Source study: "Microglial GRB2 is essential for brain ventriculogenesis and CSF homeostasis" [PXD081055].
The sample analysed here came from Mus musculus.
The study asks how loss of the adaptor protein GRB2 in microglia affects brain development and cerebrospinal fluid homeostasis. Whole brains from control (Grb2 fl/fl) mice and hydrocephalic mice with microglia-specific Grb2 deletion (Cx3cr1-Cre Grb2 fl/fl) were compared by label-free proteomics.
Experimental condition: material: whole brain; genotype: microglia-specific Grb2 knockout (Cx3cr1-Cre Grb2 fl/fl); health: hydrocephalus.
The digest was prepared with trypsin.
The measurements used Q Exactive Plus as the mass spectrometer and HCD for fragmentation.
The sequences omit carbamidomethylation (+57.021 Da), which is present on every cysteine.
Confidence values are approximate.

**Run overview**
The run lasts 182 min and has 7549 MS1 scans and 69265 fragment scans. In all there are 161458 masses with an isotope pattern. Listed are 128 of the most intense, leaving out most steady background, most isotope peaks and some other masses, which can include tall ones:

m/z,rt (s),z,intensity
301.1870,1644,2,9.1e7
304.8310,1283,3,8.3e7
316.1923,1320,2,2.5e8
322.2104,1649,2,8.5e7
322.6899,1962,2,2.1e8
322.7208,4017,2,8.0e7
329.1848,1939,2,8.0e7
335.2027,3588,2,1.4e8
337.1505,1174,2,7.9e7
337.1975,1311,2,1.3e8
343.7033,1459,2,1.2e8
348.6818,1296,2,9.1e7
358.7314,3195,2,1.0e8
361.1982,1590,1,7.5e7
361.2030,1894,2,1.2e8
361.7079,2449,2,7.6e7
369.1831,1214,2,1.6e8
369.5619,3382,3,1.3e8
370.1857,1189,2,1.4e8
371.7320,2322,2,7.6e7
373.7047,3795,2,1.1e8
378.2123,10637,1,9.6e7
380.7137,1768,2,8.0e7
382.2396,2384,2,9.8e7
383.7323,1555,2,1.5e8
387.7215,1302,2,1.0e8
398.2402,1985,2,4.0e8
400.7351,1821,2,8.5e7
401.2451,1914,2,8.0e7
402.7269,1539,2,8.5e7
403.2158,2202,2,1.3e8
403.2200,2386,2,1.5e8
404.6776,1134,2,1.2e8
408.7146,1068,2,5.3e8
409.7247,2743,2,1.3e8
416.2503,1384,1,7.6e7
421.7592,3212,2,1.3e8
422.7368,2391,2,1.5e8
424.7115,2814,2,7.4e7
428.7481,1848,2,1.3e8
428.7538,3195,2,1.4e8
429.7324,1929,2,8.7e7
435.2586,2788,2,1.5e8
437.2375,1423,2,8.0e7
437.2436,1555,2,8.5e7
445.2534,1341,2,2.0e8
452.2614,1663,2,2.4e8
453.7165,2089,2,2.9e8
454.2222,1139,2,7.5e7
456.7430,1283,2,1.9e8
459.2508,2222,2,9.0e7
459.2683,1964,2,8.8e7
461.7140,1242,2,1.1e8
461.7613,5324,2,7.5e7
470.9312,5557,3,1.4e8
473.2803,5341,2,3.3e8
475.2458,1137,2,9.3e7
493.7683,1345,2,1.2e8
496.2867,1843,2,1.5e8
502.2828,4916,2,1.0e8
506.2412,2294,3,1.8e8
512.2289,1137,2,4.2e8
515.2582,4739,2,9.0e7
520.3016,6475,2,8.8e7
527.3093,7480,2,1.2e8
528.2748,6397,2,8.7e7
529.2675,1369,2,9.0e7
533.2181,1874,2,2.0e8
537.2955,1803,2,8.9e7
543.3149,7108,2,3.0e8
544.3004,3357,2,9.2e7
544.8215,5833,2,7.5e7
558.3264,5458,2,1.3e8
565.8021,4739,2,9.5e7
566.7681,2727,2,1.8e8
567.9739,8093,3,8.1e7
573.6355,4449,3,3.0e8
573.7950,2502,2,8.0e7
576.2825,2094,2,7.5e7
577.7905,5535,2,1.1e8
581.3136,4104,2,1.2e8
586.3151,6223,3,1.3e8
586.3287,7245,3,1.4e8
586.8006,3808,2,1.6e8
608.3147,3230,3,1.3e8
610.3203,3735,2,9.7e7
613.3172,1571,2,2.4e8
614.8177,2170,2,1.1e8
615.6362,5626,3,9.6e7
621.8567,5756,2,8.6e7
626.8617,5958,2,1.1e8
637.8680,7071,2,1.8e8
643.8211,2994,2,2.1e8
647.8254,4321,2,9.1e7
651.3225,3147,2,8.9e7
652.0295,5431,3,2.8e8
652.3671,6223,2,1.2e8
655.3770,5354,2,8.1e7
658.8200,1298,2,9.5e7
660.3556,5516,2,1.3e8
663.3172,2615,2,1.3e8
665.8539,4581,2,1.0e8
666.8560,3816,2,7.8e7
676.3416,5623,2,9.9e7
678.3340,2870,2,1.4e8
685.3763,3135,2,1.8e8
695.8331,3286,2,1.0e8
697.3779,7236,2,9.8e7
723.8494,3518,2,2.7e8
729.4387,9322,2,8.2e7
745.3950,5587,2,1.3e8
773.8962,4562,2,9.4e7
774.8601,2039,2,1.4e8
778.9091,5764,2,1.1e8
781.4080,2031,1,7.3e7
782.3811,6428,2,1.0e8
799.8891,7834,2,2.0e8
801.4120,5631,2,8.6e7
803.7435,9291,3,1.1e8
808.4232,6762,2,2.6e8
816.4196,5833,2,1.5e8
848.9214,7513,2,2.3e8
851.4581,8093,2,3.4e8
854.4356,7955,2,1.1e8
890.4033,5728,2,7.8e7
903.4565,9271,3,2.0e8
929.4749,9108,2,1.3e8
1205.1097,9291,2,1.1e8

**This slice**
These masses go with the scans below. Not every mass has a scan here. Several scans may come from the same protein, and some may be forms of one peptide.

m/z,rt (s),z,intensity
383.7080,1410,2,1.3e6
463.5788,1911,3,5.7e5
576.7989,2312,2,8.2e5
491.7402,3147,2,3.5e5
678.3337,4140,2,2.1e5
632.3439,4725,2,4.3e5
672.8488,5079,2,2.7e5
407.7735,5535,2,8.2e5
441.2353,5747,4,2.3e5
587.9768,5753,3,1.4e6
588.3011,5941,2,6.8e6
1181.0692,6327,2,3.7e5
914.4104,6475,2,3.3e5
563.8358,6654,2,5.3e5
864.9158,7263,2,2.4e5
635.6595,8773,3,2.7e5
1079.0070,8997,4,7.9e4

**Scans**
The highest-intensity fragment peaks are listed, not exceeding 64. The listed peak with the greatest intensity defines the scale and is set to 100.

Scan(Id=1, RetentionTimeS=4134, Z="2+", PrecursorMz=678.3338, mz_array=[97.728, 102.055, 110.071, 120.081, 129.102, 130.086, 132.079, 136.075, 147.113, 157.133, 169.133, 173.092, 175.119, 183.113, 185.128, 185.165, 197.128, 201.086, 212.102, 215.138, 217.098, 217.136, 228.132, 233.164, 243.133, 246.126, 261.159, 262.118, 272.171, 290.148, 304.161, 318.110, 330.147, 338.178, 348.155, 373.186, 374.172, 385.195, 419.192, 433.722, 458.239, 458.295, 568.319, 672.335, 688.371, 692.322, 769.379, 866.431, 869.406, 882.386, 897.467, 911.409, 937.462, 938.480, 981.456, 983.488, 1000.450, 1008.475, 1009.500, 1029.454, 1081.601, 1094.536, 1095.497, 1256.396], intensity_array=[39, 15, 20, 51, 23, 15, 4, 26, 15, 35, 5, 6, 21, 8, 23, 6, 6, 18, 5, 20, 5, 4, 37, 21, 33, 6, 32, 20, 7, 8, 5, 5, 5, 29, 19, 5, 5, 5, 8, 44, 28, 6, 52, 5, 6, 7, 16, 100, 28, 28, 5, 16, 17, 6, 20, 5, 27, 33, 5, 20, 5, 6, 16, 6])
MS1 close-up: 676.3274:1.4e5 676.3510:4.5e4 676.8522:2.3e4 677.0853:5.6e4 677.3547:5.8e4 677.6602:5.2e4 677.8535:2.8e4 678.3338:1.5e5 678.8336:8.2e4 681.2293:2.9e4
Proposed sequence: AEFAAPPVDAPDR (99%)
Annotated peaks: immonium E at 102.055, immonium F at 120.081, a(2) at 173.092, y(1) at 175.119, b(2) at 201.086, y(2) at 290.148, b(3)-18 at 330.147, b(3) at 348.155, y(7)^2 at 385.195, b(4) at 419.192, y(8)^2 at 433.722, y(4) at 458.239, y(6) at 672.335, y(7) at 769.379, y(8) at 866.431, y(9) at 937.462

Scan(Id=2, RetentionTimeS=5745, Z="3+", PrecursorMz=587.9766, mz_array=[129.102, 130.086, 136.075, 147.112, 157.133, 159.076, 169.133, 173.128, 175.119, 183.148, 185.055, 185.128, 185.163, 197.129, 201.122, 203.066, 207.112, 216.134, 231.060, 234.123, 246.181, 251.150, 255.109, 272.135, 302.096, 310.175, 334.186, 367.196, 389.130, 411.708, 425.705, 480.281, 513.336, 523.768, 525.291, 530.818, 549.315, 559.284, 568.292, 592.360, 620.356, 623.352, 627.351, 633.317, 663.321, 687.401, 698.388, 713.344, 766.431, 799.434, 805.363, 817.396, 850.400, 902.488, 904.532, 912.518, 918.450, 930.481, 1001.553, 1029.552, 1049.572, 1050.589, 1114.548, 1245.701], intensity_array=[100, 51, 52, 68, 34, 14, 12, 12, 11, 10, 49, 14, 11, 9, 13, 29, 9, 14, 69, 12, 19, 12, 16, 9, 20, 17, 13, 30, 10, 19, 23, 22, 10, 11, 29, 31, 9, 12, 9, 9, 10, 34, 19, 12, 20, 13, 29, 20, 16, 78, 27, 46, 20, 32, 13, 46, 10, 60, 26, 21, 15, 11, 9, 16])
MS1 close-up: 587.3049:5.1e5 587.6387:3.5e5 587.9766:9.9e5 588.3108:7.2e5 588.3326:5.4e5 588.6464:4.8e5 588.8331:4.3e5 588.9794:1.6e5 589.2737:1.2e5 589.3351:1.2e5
Proposed sequence: DDASKPVHLTAFLGYK (99%)
Annotated peaks: y(1)-18 at 129.102, y(1)-17 at 130.086, immonium Y at 136.075, y(1) at 147.112, internal-AS at 159.076, internal-PV-28 at 169.133, internal-PV at 197.129, a(2) at 203.066, internal-SK at 216.134, b(2) at 231.060, internal-HL at 251.150, b(3) at 302.096, y(2) at 310.175, internal-PVH at 334.186, y(3) at 367.196, b(4) at 389.130, b(8)^2 at 425.705, y(4) at 480.281, b(10)-18^2 at 523.768, y(9)^2 at 525.291, b(11)-18^2 at 559.284, b(11)^2 at 568.292, y(11)^2 at 623.352, y(5) at 627.351, b(12)-17^2 at 633.317, y(12)^2 at 687.401, y(6) at 698.388, b(7) at 713.344, y(14)^2 at 766.431, y(7) at 799.434, b(8) at 850.400, y(8) at 912.518, y(9) at 1049.572, y(11) at 1245.701
Probable second peptide in the scan: DRPFFPGLVK (2+), giving y(2) at 246.181, b(2) at 272.135, y(5) at 513.336, b(5) at 663.321, b(7) at 817.396, y(8) at 904.532, b(8) at 930.481, b(9) at 1029.552

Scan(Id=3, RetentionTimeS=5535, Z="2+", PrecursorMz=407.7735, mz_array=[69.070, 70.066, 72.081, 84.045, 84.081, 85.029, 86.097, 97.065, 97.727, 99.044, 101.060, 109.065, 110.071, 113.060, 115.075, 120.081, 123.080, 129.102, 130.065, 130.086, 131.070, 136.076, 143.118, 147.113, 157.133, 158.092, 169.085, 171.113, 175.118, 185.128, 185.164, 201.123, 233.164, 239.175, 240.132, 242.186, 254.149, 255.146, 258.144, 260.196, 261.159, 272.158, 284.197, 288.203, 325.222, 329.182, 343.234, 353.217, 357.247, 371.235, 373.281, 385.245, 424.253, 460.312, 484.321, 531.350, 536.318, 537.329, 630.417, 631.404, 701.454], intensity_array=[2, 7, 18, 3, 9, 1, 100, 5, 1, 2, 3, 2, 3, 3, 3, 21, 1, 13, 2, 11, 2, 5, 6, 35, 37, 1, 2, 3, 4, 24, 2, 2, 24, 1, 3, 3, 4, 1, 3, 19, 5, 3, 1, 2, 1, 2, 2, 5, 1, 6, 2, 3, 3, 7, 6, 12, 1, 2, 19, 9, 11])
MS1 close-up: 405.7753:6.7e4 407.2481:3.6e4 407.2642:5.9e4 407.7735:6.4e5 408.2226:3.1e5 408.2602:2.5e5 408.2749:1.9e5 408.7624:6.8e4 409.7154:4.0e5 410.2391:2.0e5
Proposed sequence: LAVASLLK (99%)
Annotated peaks: immonium V at 72.081, immonium K-17 at 84.081, immonium L/I at 86.097, y(1)-18 at 129.102, y(1)-17 at 130.086, internal-AV-28 at 143.118, y(1) at 147.113, a(2) at 157.133, internal-AV at 171.113, b(2) at 185.128, internal-SL at 201.123, internal-VAS-18 at 240.132, y(2)-18 at 242.186, internal-ASL-18 at 254.149, internal-VAS at 258.144, y(2) at 260.196, internal-ASL at 272.158, b(3) at 284.197, internal-AVAS at 329.182, y(3) at 373.281, internal-ASLL at 385.245, b(5)-18 at 424.253, y(4) at 460.312, y(5) at 531.350, y(6) at 630.417, y(7) at 701.454

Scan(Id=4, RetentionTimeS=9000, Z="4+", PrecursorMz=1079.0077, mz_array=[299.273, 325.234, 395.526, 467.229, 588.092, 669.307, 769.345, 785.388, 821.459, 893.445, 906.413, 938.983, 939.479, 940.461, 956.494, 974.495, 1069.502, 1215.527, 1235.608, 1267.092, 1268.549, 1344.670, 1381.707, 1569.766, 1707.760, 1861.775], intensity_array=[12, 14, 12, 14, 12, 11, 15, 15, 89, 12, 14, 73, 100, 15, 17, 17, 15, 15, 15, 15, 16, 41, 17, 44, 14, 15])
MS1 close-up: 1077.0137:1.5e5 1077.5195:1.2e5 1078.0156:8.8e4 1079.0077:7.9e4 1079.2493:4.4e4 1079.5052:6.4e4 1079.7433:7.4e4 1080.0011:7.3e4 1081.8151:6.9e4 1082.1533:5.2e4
Proposed sequence: EM(ox)DSCPVVGEFPSQNDINLSEAPPLPQPEVIHNMTEFK as its M+1 isotope (55%)
Annotated peaks: y(6) at 769.345, y(13)^2 at 785.388, y(7) at 906.413, y(16)^2 at 938.983, y(16)^2 iso1 at 939.479, y(17)^2 at 974.495, y(11) at 1344.670, y(13) at 1569.766

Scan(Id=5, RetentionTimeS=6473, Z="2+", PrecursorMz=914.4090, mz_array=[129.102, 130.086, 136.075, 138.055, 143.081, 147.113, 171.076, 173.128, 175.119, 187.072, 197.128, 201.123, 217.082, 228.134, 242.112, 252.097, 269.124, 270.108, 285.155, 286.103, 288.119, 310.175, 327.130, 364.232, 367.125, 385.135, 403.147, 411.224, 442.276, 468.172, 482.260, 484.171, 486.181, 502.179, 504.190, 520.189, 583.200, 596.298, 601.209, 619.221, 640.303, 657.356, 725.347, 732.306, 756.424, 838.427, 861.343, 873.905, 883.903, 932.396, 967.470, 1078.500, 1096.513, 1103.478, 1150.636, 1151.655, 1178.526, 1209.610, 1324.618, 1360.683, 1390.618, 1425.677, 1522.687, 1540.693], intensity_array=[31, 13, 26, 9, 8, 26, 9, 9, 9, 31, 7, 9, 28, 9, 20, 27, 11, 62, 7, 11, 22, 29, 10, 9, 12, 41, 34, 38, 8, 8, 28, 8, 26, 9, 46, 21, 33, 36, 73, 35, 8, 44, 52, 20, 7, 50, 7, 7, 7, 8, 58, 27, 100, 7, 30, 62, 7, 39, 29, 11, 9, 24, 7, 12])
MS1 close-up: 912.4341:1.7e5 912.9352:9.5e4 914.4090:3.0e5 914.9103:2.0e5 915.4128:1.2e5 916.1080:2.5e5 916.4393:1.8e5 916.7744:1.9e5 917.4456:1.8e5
Proposed sequence: (ac)-GSTDTDIEELENATYK (99%)
Annotated peaks: y(1)-18 at 129.102, y(1)-17 at 130.086, immonium Y at 136.075, y(1) at 147.113, b(2) at 187.072, internal-TD at 217.082, b(3)-18 at 270.108, b(3) at 288.119, y(2) at 310.175, b(4)-18 at 385.135, b(4) at 403.147, y(3) at 411.224, y(4) at 482.260, b(5)-18 at 486.181, b(5) at 504.190, y(5) at 596.298, b(6)-18 at 601.209, b(6) at 619.221, y(6) at 725.347, b(7) at 732.306, y(7) at 838.427, b(8) at 861.343, y(8) at 967.470, y(9)-18 at 1078.500, y(9) at 1096.513, b(10) at 1103.478, y(10) at 1209.610, y(11) at 1324.618, y(12) at 1425.677, y(13)-18 at 1522.687, y(13) at 1540.693

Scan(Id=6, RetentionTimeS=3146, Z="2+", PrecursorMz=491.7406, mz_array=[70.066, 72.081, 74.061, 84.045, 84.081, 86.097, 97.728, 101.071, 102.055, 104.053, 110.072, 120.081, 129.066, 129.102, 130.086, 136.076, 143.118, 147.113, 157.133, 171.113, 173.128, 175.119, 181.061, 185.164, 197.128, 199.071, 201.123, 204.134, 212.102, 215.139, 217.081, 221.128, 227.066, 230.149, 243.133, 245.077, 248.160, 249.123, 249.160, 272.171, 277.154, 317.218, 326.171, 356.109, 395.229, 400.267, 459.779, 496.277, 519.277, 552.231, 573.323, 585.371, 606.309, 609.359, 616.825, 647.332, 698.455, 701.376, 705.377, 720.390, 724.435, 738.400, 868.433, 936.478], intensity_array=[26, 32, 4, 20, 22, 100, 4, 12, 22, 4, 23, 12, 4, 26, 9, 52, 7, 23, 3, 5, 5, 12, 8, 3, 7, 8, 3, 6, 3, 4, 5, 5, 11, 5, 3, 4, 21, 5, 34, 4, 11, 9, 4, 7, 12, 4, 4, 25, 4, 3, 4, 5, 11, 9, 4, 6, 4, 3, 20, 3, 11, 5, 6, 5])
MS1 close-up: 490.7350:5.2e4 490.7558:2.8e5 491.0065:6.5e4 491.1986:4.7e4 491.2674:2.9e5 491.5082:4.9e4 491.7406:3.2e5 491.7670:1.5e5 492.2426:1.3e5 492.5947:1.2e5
Proposed sequence: EDELTFTK (99%)
Annotated peaks: immonium T at 74.061, immonium E-18 at 84.045, immonium K-17 at 84.081, immonium L/I at 86.097, a(1) at 102.055, immonium F at 120.081, y(1)-18 at 129.102, y(1)-17 at 130.086, y(1) at 147.113, a(2) at 217.081, b(2)-18 at 227.066, y(2)-18 at 230.149, b(2) at 245.077, y(2) at 248.160, b(3)-18 at 356.109, y(3) at 395.229, y(4) at 496.277, y(5) at 609.359, y(6)-18 at 720.390, y(6) at 738.400

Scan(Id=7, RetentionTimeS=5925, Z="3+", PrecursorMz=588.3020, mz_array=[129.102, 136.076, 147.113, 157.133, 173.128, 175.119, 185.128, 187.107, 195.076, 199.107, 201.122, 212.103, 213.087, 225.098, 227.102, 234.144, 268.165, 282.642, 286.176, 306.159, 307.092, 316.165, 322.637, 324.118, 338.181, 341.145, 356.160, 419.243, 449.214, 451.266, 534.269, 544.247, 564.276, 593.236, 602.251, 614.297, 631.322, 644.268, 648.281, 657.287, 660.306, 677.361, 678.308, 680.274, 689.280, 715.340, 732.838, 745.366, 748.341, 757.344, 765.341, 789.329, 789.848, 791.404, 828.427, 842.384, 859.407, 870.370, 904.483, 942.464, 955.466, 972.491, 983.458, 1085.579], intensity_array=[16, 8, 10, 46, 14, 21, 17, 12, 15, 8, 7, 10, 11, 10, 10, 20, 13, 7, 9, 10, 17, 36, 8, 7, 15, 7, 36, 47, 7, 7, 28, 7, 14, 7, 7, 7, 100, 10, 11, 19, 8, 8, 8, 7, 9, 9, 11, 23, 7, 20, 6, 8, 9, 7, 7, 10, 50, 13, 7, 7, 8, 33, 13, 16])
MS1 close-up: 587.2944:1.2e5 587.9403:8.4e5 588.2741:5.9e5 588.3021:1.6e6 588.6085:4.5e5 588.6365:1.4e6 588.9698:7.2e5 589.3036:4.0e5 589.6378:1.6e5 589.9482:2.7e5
Proposed sequence: NPEISHLLNNPDIMR (99%)
Annotated peaks: internal-IS-28 at 173.128, y(1) at 175.119, b(2)-17 at 195.076, internal-PE-28 at 199.107, internal-IS at 201.122, b(2) at 212.103, internal-PD at 213.087, internal-SH at 225.098, internal-PE at 227.102, y(2) at 306.159, y(5)^2 at 316.165, b(3)-17 at 324.118, internal-ISH at 338.181, b(3) at 341.145, y(3) at 419.243, internal-ISHL at 451.266, y(4) at 534.269, internal-PEISH at 564.276, y(5)-17 at 614.297, y(5) at 631.322, b(6)-18 at 660.306, internal-PEISHL at 677.361, y(6) at 745.366, b(7) at 791.404, y(7)-17 at 842.384, y(7) at 859.407, b(8) at 904.483, y(8)-17 at 955.466, y(8) at 972.491, y(9) at 1085.579

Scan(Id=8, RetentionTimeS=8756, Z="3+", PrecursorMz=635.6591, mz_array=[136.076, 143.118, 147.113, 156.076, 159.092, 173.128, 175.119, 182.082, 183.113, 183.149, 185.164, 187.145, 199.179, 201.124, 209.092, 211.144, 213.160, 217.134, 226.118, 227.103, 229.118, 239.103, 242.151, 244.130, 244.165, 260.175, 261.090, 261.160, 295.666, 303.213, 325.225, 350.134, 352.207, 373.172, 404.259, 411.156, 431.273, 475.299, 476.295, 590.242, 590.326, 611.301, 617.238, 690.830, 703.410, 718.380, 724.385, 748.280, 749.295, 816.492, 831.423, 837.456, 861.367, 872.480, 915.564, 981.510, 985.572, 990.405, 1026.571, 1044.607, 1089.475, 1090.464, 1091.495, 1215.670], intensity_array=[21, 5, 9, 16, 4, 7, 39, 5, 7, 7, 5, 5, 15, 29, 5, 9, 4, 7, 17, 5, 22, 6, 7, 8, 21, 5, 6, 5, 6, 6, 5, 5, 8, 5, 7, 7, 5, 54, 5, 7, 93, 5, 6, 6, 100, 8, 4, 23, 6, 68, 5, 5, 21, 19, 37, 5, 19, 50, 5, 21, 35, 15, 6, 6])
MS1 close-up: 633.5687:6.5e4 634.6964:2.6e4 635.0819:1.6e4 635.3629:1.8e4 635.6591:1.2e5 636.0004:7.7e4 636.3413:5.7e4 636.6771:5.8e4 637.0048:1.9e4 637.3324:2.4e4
Proposed sequence: DKEEDMLEVLLDATKR (99%)
Annotated peaks: y(1) at 175.119, internal-VL-28 at 185.164, internal-EV-28 at 201.124, internal-VL at 213.160, b(2)-18 at 226.118, b(2)-17 at 227.103, internal-EV at 229.118, b(2) at 244.130, y(5)^2 at 295.666, y(2) at 303.213, y(6)^2 at 352.207, b(3) at 373.172, y(3) at 404.259, y(4) at 475.299, y(5) at 590.326, b(5) at 617.238, y(6) at 703.410, b(6) at 748.280, y(7) at 816.492, y(14)^2 at 831.423, b(7) at 861.367, y(8) at 915.564, b(8) at 990.405, y(9) at 1044.607, b(9) at 1089.475

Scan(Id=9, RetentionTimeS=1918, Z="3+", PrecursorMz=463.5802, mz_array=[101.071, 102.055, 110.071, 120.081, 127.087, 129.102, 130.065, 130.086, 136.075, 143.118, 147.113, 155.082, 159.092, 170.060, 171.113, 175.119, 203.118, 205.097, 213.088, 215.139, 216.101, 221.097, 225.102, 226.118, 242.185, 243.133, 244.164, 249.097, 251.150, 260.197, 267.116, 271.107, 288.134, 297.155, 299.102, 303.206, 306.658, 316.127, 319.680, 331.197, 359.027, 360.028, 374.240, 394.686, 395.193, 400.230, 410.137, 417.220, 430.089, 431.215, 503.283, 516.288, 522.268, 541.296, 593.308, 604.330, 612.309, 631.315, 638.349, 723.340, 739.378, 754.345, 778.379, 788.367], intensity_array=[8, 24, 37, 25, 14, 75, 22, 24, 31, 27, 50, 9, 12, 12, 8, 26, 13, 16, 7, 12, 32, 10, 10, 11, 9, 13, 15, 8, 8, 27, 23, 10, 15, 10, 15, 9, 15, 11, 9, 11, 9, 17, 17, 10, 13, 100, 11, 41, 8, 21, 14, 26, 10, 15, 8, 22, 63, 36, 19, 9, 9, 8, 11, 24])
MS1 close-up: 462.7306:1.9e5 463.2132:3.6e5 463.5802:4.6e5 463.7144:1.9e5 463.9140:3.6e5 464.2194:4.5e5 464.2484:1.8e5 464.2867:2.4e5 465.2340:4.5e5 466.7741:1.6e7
Proposed sequence: GPAAAPGAASPPAEPK (90%) / IKVAEDETEAGVK (5%)
Annotated peaks (first sequence): immonium E at 102.055, a(2) at 127.087, y(1)-18 at 129.102, y(1)-17 at 130.086, y(1) at 147.113, b(2) at 155.082, b(3) at 226.118, y(2) at 244.164, b(4) at 297.155, y(6)^2 at 319.680, b(7) at 522.268, y(5) at 541.296, b(8) at 593.308, y(6) at 638.349
Probable second peptide in the scan: M(ox)FDVGGQR (2+), giving y(1) at 175.119, b(3) at 410.137, y(4) at 417.220, y(5) at 516.288, y(6) at 631.315, y(7) at 778.379

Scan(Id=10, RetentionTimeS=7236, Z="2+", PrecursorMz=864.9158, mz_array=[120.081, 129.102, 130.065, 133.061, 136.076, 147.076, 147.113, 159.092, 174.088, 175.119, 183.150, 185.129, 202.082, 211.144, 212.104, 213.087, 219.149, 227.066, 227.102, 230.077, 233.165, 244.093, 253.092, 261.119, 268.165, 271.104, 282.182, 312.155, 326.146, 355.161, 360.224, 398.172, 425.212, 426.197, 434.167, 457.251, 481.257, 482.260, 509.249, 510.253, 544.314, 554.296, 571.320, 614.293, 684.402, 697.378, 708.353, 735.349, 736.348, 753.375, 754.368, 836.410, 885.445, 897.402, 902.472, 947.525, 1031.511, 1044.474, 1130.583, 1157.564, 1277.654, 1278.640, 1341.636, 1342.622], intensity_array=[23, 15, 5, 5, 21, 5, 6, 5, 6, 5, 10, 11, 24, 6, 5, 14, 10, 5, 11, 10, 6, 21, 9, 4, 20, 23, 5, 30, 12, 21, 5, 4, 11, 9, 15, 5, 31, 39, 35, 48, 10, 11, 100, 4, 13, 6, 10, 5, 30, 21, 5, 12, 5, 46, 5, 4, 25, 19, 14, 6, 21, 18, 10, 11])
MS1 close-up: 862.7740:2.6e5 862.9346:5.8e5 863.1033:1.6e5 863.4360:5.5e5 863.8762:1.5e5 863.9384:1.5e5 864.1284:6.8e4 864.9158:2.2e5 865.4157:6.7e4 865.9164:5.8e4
Proposed sequence: unidentified

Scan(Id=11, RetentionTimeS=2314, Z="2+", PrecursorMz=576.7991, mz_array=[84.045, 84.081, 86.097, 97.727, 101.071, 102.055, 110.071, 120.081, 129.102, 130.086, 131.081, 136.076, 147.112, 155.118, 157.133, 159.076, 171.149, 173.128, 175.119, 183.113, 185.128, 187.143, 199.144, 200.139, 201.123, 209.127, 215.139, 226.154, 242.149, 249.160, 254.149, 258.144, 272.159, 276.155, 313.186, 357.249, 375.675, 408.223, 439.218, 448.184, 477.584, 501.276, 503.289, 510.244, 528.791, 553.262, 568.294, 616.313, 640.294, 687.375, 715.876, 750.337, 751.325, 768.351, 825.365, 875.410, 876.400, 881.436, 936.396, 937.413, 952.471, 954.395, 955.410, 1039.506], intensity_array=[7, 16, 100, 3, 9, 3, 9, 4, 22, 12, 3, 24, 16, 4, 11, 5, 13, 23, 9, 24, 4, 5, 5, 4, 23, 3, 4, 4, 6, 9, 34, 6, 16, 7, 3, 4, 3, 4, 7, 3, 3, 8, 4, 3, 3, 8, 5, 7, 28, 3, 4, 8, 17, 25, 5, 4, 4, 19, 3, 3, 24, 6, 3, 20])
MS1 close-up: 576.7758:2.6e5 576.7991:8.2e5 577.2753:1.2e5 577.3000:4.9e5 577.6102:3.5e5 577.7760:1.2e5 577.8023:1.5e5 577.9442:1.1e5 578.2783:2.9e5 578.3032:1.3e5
Proposed sequence: LSALQSNYEK (99%)
Annotated peaks: immonium E-18 at 84.045, immonium K-17 at 84.081, immonium L/I at 86.097, immonium Q at 101.071, immonium E at 102.055, y(1)-18 at 129.102, y(1)-17 at 130.086, internal-SA-28 at 131.081, immonium Y at 136.076, y(1) at 147.112, internal-AL-28 at 157.133, internal-SA at 159.076, a(2) at 173.128, b(2)-18 at 183.113, internal-AL at 185.128, b(2) at 201.123, internal-LQ at 242.149, b(3)-18 at 254.149, y(2)-18 at 258.144, b(3) at 272.159, y(2) at 276.155, internal-ALQ at 313.186, y(6)-18^2 at 375.675, y(3) at 439.218, y(4) at 553.262, y(5) at 640.294, y(6)-18 at 750.337, y(6)-17 at 751.325, y(6) at 768.351, y(7) at 881.436, y(8) at 952.471, y(9) at 1039.506

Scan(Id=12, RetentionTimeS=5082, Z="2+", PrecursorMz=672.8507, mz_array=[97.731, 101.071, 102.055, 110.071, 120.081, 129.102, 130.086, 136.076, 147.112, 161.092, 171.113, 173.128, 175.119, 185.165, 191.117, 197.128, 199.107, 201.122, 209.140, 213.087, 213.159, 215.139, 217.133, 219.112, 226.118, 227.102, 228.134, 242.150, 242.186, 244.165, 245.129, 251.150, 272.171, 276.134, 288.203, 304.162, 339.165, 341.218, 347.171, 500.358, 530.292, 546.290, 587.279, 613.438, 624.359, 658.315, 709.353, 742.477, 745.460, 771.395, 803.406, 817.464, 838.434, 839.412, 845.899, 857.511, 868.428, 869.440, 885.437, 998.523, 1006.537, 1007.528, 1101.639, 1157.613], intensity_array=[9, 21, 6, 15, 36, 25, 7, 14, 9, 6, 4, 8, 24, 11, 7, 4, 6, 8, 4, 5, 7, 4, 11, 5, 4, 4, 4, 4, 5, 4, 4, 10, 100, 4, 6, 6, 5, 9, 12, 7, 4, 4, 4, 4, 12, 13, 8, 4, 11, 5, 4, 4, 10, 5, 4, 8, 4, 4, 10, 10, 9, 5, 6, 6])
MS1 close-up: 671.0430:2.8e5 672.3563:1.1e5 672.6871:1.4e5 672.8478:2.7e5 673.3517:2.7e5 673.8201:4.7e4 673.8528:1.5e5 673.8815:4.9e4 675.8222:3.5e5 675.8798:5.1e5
Proposed sequence: FAQLNLAAEDPR (99%)
Annotated peaks: immonium Q at 101.071, immonium E at 102.055, immonium F at 120.081, y(1) at 175.119, a(2) at 191.117, b(2) at 219.112, y(2) at 272.171, internal-LNL at 341.218, b(3) at 347.171, y(5) at 587.279, y(6) at 658.315, y(7) at 771.395, y(8) at 885.437, y(9) at 998.523

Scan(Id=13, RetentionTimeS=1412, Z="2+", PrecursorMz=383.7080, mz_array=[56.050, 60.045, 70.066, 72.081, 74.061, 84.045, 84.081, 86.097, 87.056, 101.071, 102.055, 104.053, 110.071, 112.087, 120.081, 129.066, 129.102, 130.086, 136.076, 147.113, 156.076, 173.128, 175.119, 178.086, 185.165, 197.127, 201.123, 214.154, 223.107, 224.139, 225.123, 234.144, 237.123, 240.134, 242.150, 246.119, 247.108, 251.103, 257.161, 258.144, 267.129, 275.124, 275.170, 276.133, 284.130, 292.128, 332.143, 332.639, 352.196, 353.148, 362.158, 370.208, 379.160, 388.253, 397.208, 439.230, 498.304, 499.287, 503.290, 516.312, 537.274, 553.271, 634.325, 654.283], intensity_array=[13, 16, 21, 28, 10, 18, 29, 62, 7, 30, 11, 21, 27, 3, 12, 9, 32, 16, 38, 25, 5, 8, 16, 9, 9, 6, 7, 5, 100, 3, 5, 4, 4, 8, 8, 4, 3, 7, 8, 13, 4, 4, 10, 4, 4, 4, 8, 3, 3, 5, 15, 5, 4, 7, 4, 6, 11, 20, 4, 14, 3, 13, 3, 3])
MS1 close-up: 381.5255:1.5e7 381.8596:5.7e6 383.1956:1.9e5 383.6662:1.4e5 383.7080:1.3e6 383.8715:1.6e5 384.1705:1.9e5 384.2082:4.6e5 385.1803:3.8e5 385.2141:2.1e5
Proposed sequence: AGQLSYK (35%)
Annotated peaks: immonium S at 60.045, immonium Q-17 at 84.045, immonium K-17 at 84.081, immonium L/I at 86.097, a(2) at 101.071, b(2) at 129.066, y(1)-18 at 129.102, y(1)-17 at 130.086, immonium Y at 136.076, y(1) at 147.113, b(4)-18 at 352.196, b(4) at 370.208, y(3) at 397.208, b(5)-18 at 439.230

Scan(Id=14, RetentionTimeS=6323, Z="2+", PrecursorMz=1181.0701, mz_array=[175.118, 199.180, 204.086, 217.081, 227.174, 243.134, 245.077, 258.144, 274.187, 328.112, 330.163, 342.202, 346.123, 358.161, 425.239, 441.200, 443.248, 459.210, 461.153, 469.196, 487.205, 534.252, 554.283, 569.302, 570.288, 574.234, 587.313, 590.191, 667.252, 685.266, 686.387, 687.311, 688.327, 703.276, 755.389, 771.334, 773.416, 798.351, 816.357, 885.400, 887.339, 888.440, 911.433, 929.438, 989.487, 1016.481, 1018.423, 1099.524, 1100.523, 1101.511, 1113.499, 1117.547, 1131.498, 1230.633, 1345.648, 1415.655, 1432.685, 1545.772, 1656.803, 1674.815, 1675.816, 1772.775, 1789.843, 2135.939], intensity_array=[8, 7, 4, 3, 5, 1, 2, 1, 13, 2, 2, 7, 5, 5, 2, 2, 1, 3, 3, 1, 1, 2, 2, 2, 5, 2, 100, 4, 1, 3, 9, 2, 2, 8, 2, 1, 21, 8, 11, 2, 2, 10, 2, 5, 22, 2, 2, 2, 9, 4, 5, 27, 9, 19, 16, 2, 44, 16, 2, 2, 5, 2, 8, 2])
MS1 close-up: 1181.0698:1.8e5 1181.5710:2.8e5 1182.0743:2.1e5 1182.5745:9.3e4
Proposed sequence: LLDTEDELSDIQTDSVPSEVR (99%)
Annotated peaks: y(1) at 175.118, a(2) at 199.180, internal-DT at 217.081, b(2) at 227.174, internal-EL at 243.134, internal-ED at 245.077, y(2) at 274.187, internal-DTE-18 at 328.112, internal-LDT at 330.163, b(3) at 342.202, internal-DTE at 346.123, internal-DEL at 358.161, b(4)-18 at 425.239, b(4) at 443.248, internal-LDTE at 459.210, internal-DTED at 461.153, internal-EDEL at 487.205, b(5)-18 at 554.283, y(5)-18 at 569.302, y(5)-17 at 570.288, y(5) at 587.313, y(6) at 686.387, b(6) at 687.311, y(7) at 773.416, b(7)-18 at 798.351, b(7) at 816.357, y(8) at 888.440, b(8)-18 at 911.433, b(8) at 929.438, y(9) at 989.487, b(9) at 1016.481, y(10)-18 at 1099.524, y(10)-17 at 1100.523, b(10)-18 at 1113.499, y(10) at 1117.547, b(10) at 1131.498, y(11) at 1230.633, y(12) at 1345.648, y(13)-17 at 1415.655, y(13) at 1432.685, y(14) at 1545.772, y(15)-18 at 1656.803, y(15) at 1674.815, y(16) at 1789.843

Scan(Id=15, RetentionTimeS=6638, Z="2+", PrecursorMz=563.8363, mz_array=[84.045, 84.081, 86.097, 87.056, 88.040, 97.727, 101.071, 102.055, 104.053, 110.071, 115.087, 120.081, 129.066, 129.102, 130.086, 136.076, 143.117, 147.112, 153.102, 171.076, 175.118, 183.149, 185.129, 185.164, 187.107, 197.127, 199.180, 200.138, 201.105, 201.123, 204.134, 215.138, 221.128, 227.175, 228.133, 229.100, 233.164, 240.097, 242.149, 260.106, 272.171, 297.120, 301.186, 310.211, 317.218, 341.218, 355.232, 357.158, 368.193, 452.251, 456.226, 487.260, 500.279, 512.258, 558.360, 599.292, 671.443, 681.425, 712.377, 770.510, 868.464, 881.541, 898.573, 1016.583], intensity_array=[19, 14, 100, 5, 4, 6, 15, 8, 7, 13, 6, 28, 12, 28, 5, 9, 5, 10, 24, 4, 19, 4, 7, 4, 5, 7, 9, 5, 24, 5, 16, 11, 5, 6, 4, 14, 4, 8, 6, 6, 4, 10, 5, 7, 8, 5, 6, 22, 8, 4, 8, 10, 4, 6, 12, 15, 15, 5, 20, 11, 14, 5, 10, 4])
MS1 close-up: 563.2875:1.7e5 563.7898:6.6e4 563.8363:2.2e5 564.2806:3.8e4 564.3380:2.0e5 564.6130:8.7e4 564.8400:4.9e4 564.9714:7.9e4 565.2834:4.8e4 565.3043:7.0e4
Proposed sequence: PMQVIGALIGK (99%)
Annotated peaks: immonium Q-17 at 84.045, immonium K-17 at 84.081, immonium L/I at 86.097, immonium Q at 101.071, immonium M at 104.053, y(1)-18 at 129.102, y(1)-17 at 130.086, y(1) at 147.112, y(2)-17 at 187.107, a(2) at 201.105, y(2) at 204.134, b(2) at 229.100, internal-IGA at 242.149, y(3) at 317.218, internal-QVI at 341.218, internal-IGAL at 355.232, b(3) at 357.158, b(4) at 456.226, y(6) at 558.360, y(7) at 671.443, y(8) at 770.510, y(9)-17 at 881.541, y(9) at 898.573

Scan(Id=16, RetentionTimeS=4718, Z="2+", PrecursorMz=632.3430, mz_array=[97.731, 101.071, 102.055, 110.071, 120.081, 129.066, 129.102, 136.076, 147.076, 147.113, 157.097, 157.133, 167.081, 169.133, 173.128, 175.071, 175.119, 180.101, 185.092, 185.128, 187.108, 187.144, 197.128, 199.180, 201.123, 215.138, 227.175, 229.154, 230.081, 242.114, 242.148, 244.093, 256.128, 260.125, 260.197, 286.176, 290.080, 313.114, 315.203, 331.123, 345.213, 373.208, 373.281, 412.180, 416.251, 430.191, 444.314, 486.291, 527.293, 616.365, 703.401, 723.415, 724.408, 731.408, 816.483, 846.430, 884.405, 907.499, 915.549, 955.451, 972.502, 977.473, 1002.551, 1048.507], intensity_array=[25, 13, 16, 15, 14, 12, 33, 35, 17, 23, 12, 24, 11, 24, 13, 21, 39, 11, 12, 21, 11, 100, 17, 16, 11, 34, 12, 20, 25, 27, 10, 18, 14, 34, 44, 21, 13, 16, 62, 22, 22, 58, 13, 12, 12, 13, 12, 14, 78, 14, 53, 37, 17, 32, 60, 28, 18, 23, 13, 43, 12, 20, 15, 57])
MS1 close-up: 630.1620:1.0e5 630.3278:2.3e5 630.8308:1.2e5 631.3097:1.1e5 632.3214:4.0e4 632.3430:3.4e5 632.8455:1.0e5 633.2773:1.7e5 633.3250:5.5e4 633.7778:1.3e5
Proposed sequence: SSSSVLSSLTPAK (99%)
Annotated peaks: y(1)-18 at 129.102, a(2) at 147.076, y(1) at 147.113, b(2) at 175.071, y(2)-17 at 201.123, b(3)-18 at 244.093, y(3) at 315.203, b(4)-18 at 331.123, y(4) at 416.251, b(5)-18 at 430.191, y(6) at 616.365, y(7) at 703.401, y(8) at 816.483, y(9) at 915.549

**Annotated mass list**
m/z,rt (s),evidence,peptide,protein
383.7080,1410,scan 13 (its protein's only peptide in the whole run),AGQLSYK (only a guess),"Anapc1, if the peptide is right (rests on one peptide)"
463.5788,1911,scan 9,GPAAAPGAASPPAEPK,Ubqln2
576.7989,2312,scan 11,LSALQSNYEK,Eea1
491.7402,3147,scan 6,EDELTFTK,Plcg1
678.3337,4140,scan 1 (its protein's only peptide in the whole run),AEFAAPPVDAPDR,Exosc8 (rests on one peptide)
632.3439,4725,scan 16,SSSSVLSSLTPAK,Mta1
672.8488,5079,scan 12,FAQLNLAAEDPR,Cntn2
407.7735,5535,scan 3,LAVASLLK,Mon2
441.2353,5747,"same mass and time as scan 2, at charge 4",DDASKPVHLTAFLGYK,Rpl3
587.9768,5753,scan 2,DDASKPVHLTAFLGYK,Rpl3
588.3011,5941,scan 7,NPEISHLLNNPDIMR,Ubqln2
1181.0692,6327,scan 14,LLDTEDELSDIQTDSVPSEVR,Pde1a
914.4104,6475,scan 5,(ac)-GSTDTDIEELENATYK,Pde1a
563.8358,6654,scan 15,PMQVIGALIGK,Cops6
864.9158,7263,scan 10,unknown,-
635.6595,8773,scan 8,DKEEDMLEVLLDATKR,Tnr
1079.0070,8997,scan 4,EM(ox)DSCPVVGEFPSQNDINLSEAPPLPQPEVIHNMTEFK as its M+1 isotope (uncertain),"Ide, if the peptide is right"

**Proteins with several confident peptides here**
- Scans 5 and 14: 2 peptides of Dual specificity calcium/calmodulin-dependent 3',5'-cyclic nucleotide phosphodiesterase 1A (Pde1a, Q61481). These scans cover residues 2-17 and 74-94 of its 545 residues.
- Scans 7 and 9: 2 peptides of Ubiquilin-2 (Ubqln2, Q9QZM0). These scans cover residues 16-31 and 229-243 of its 638 residues.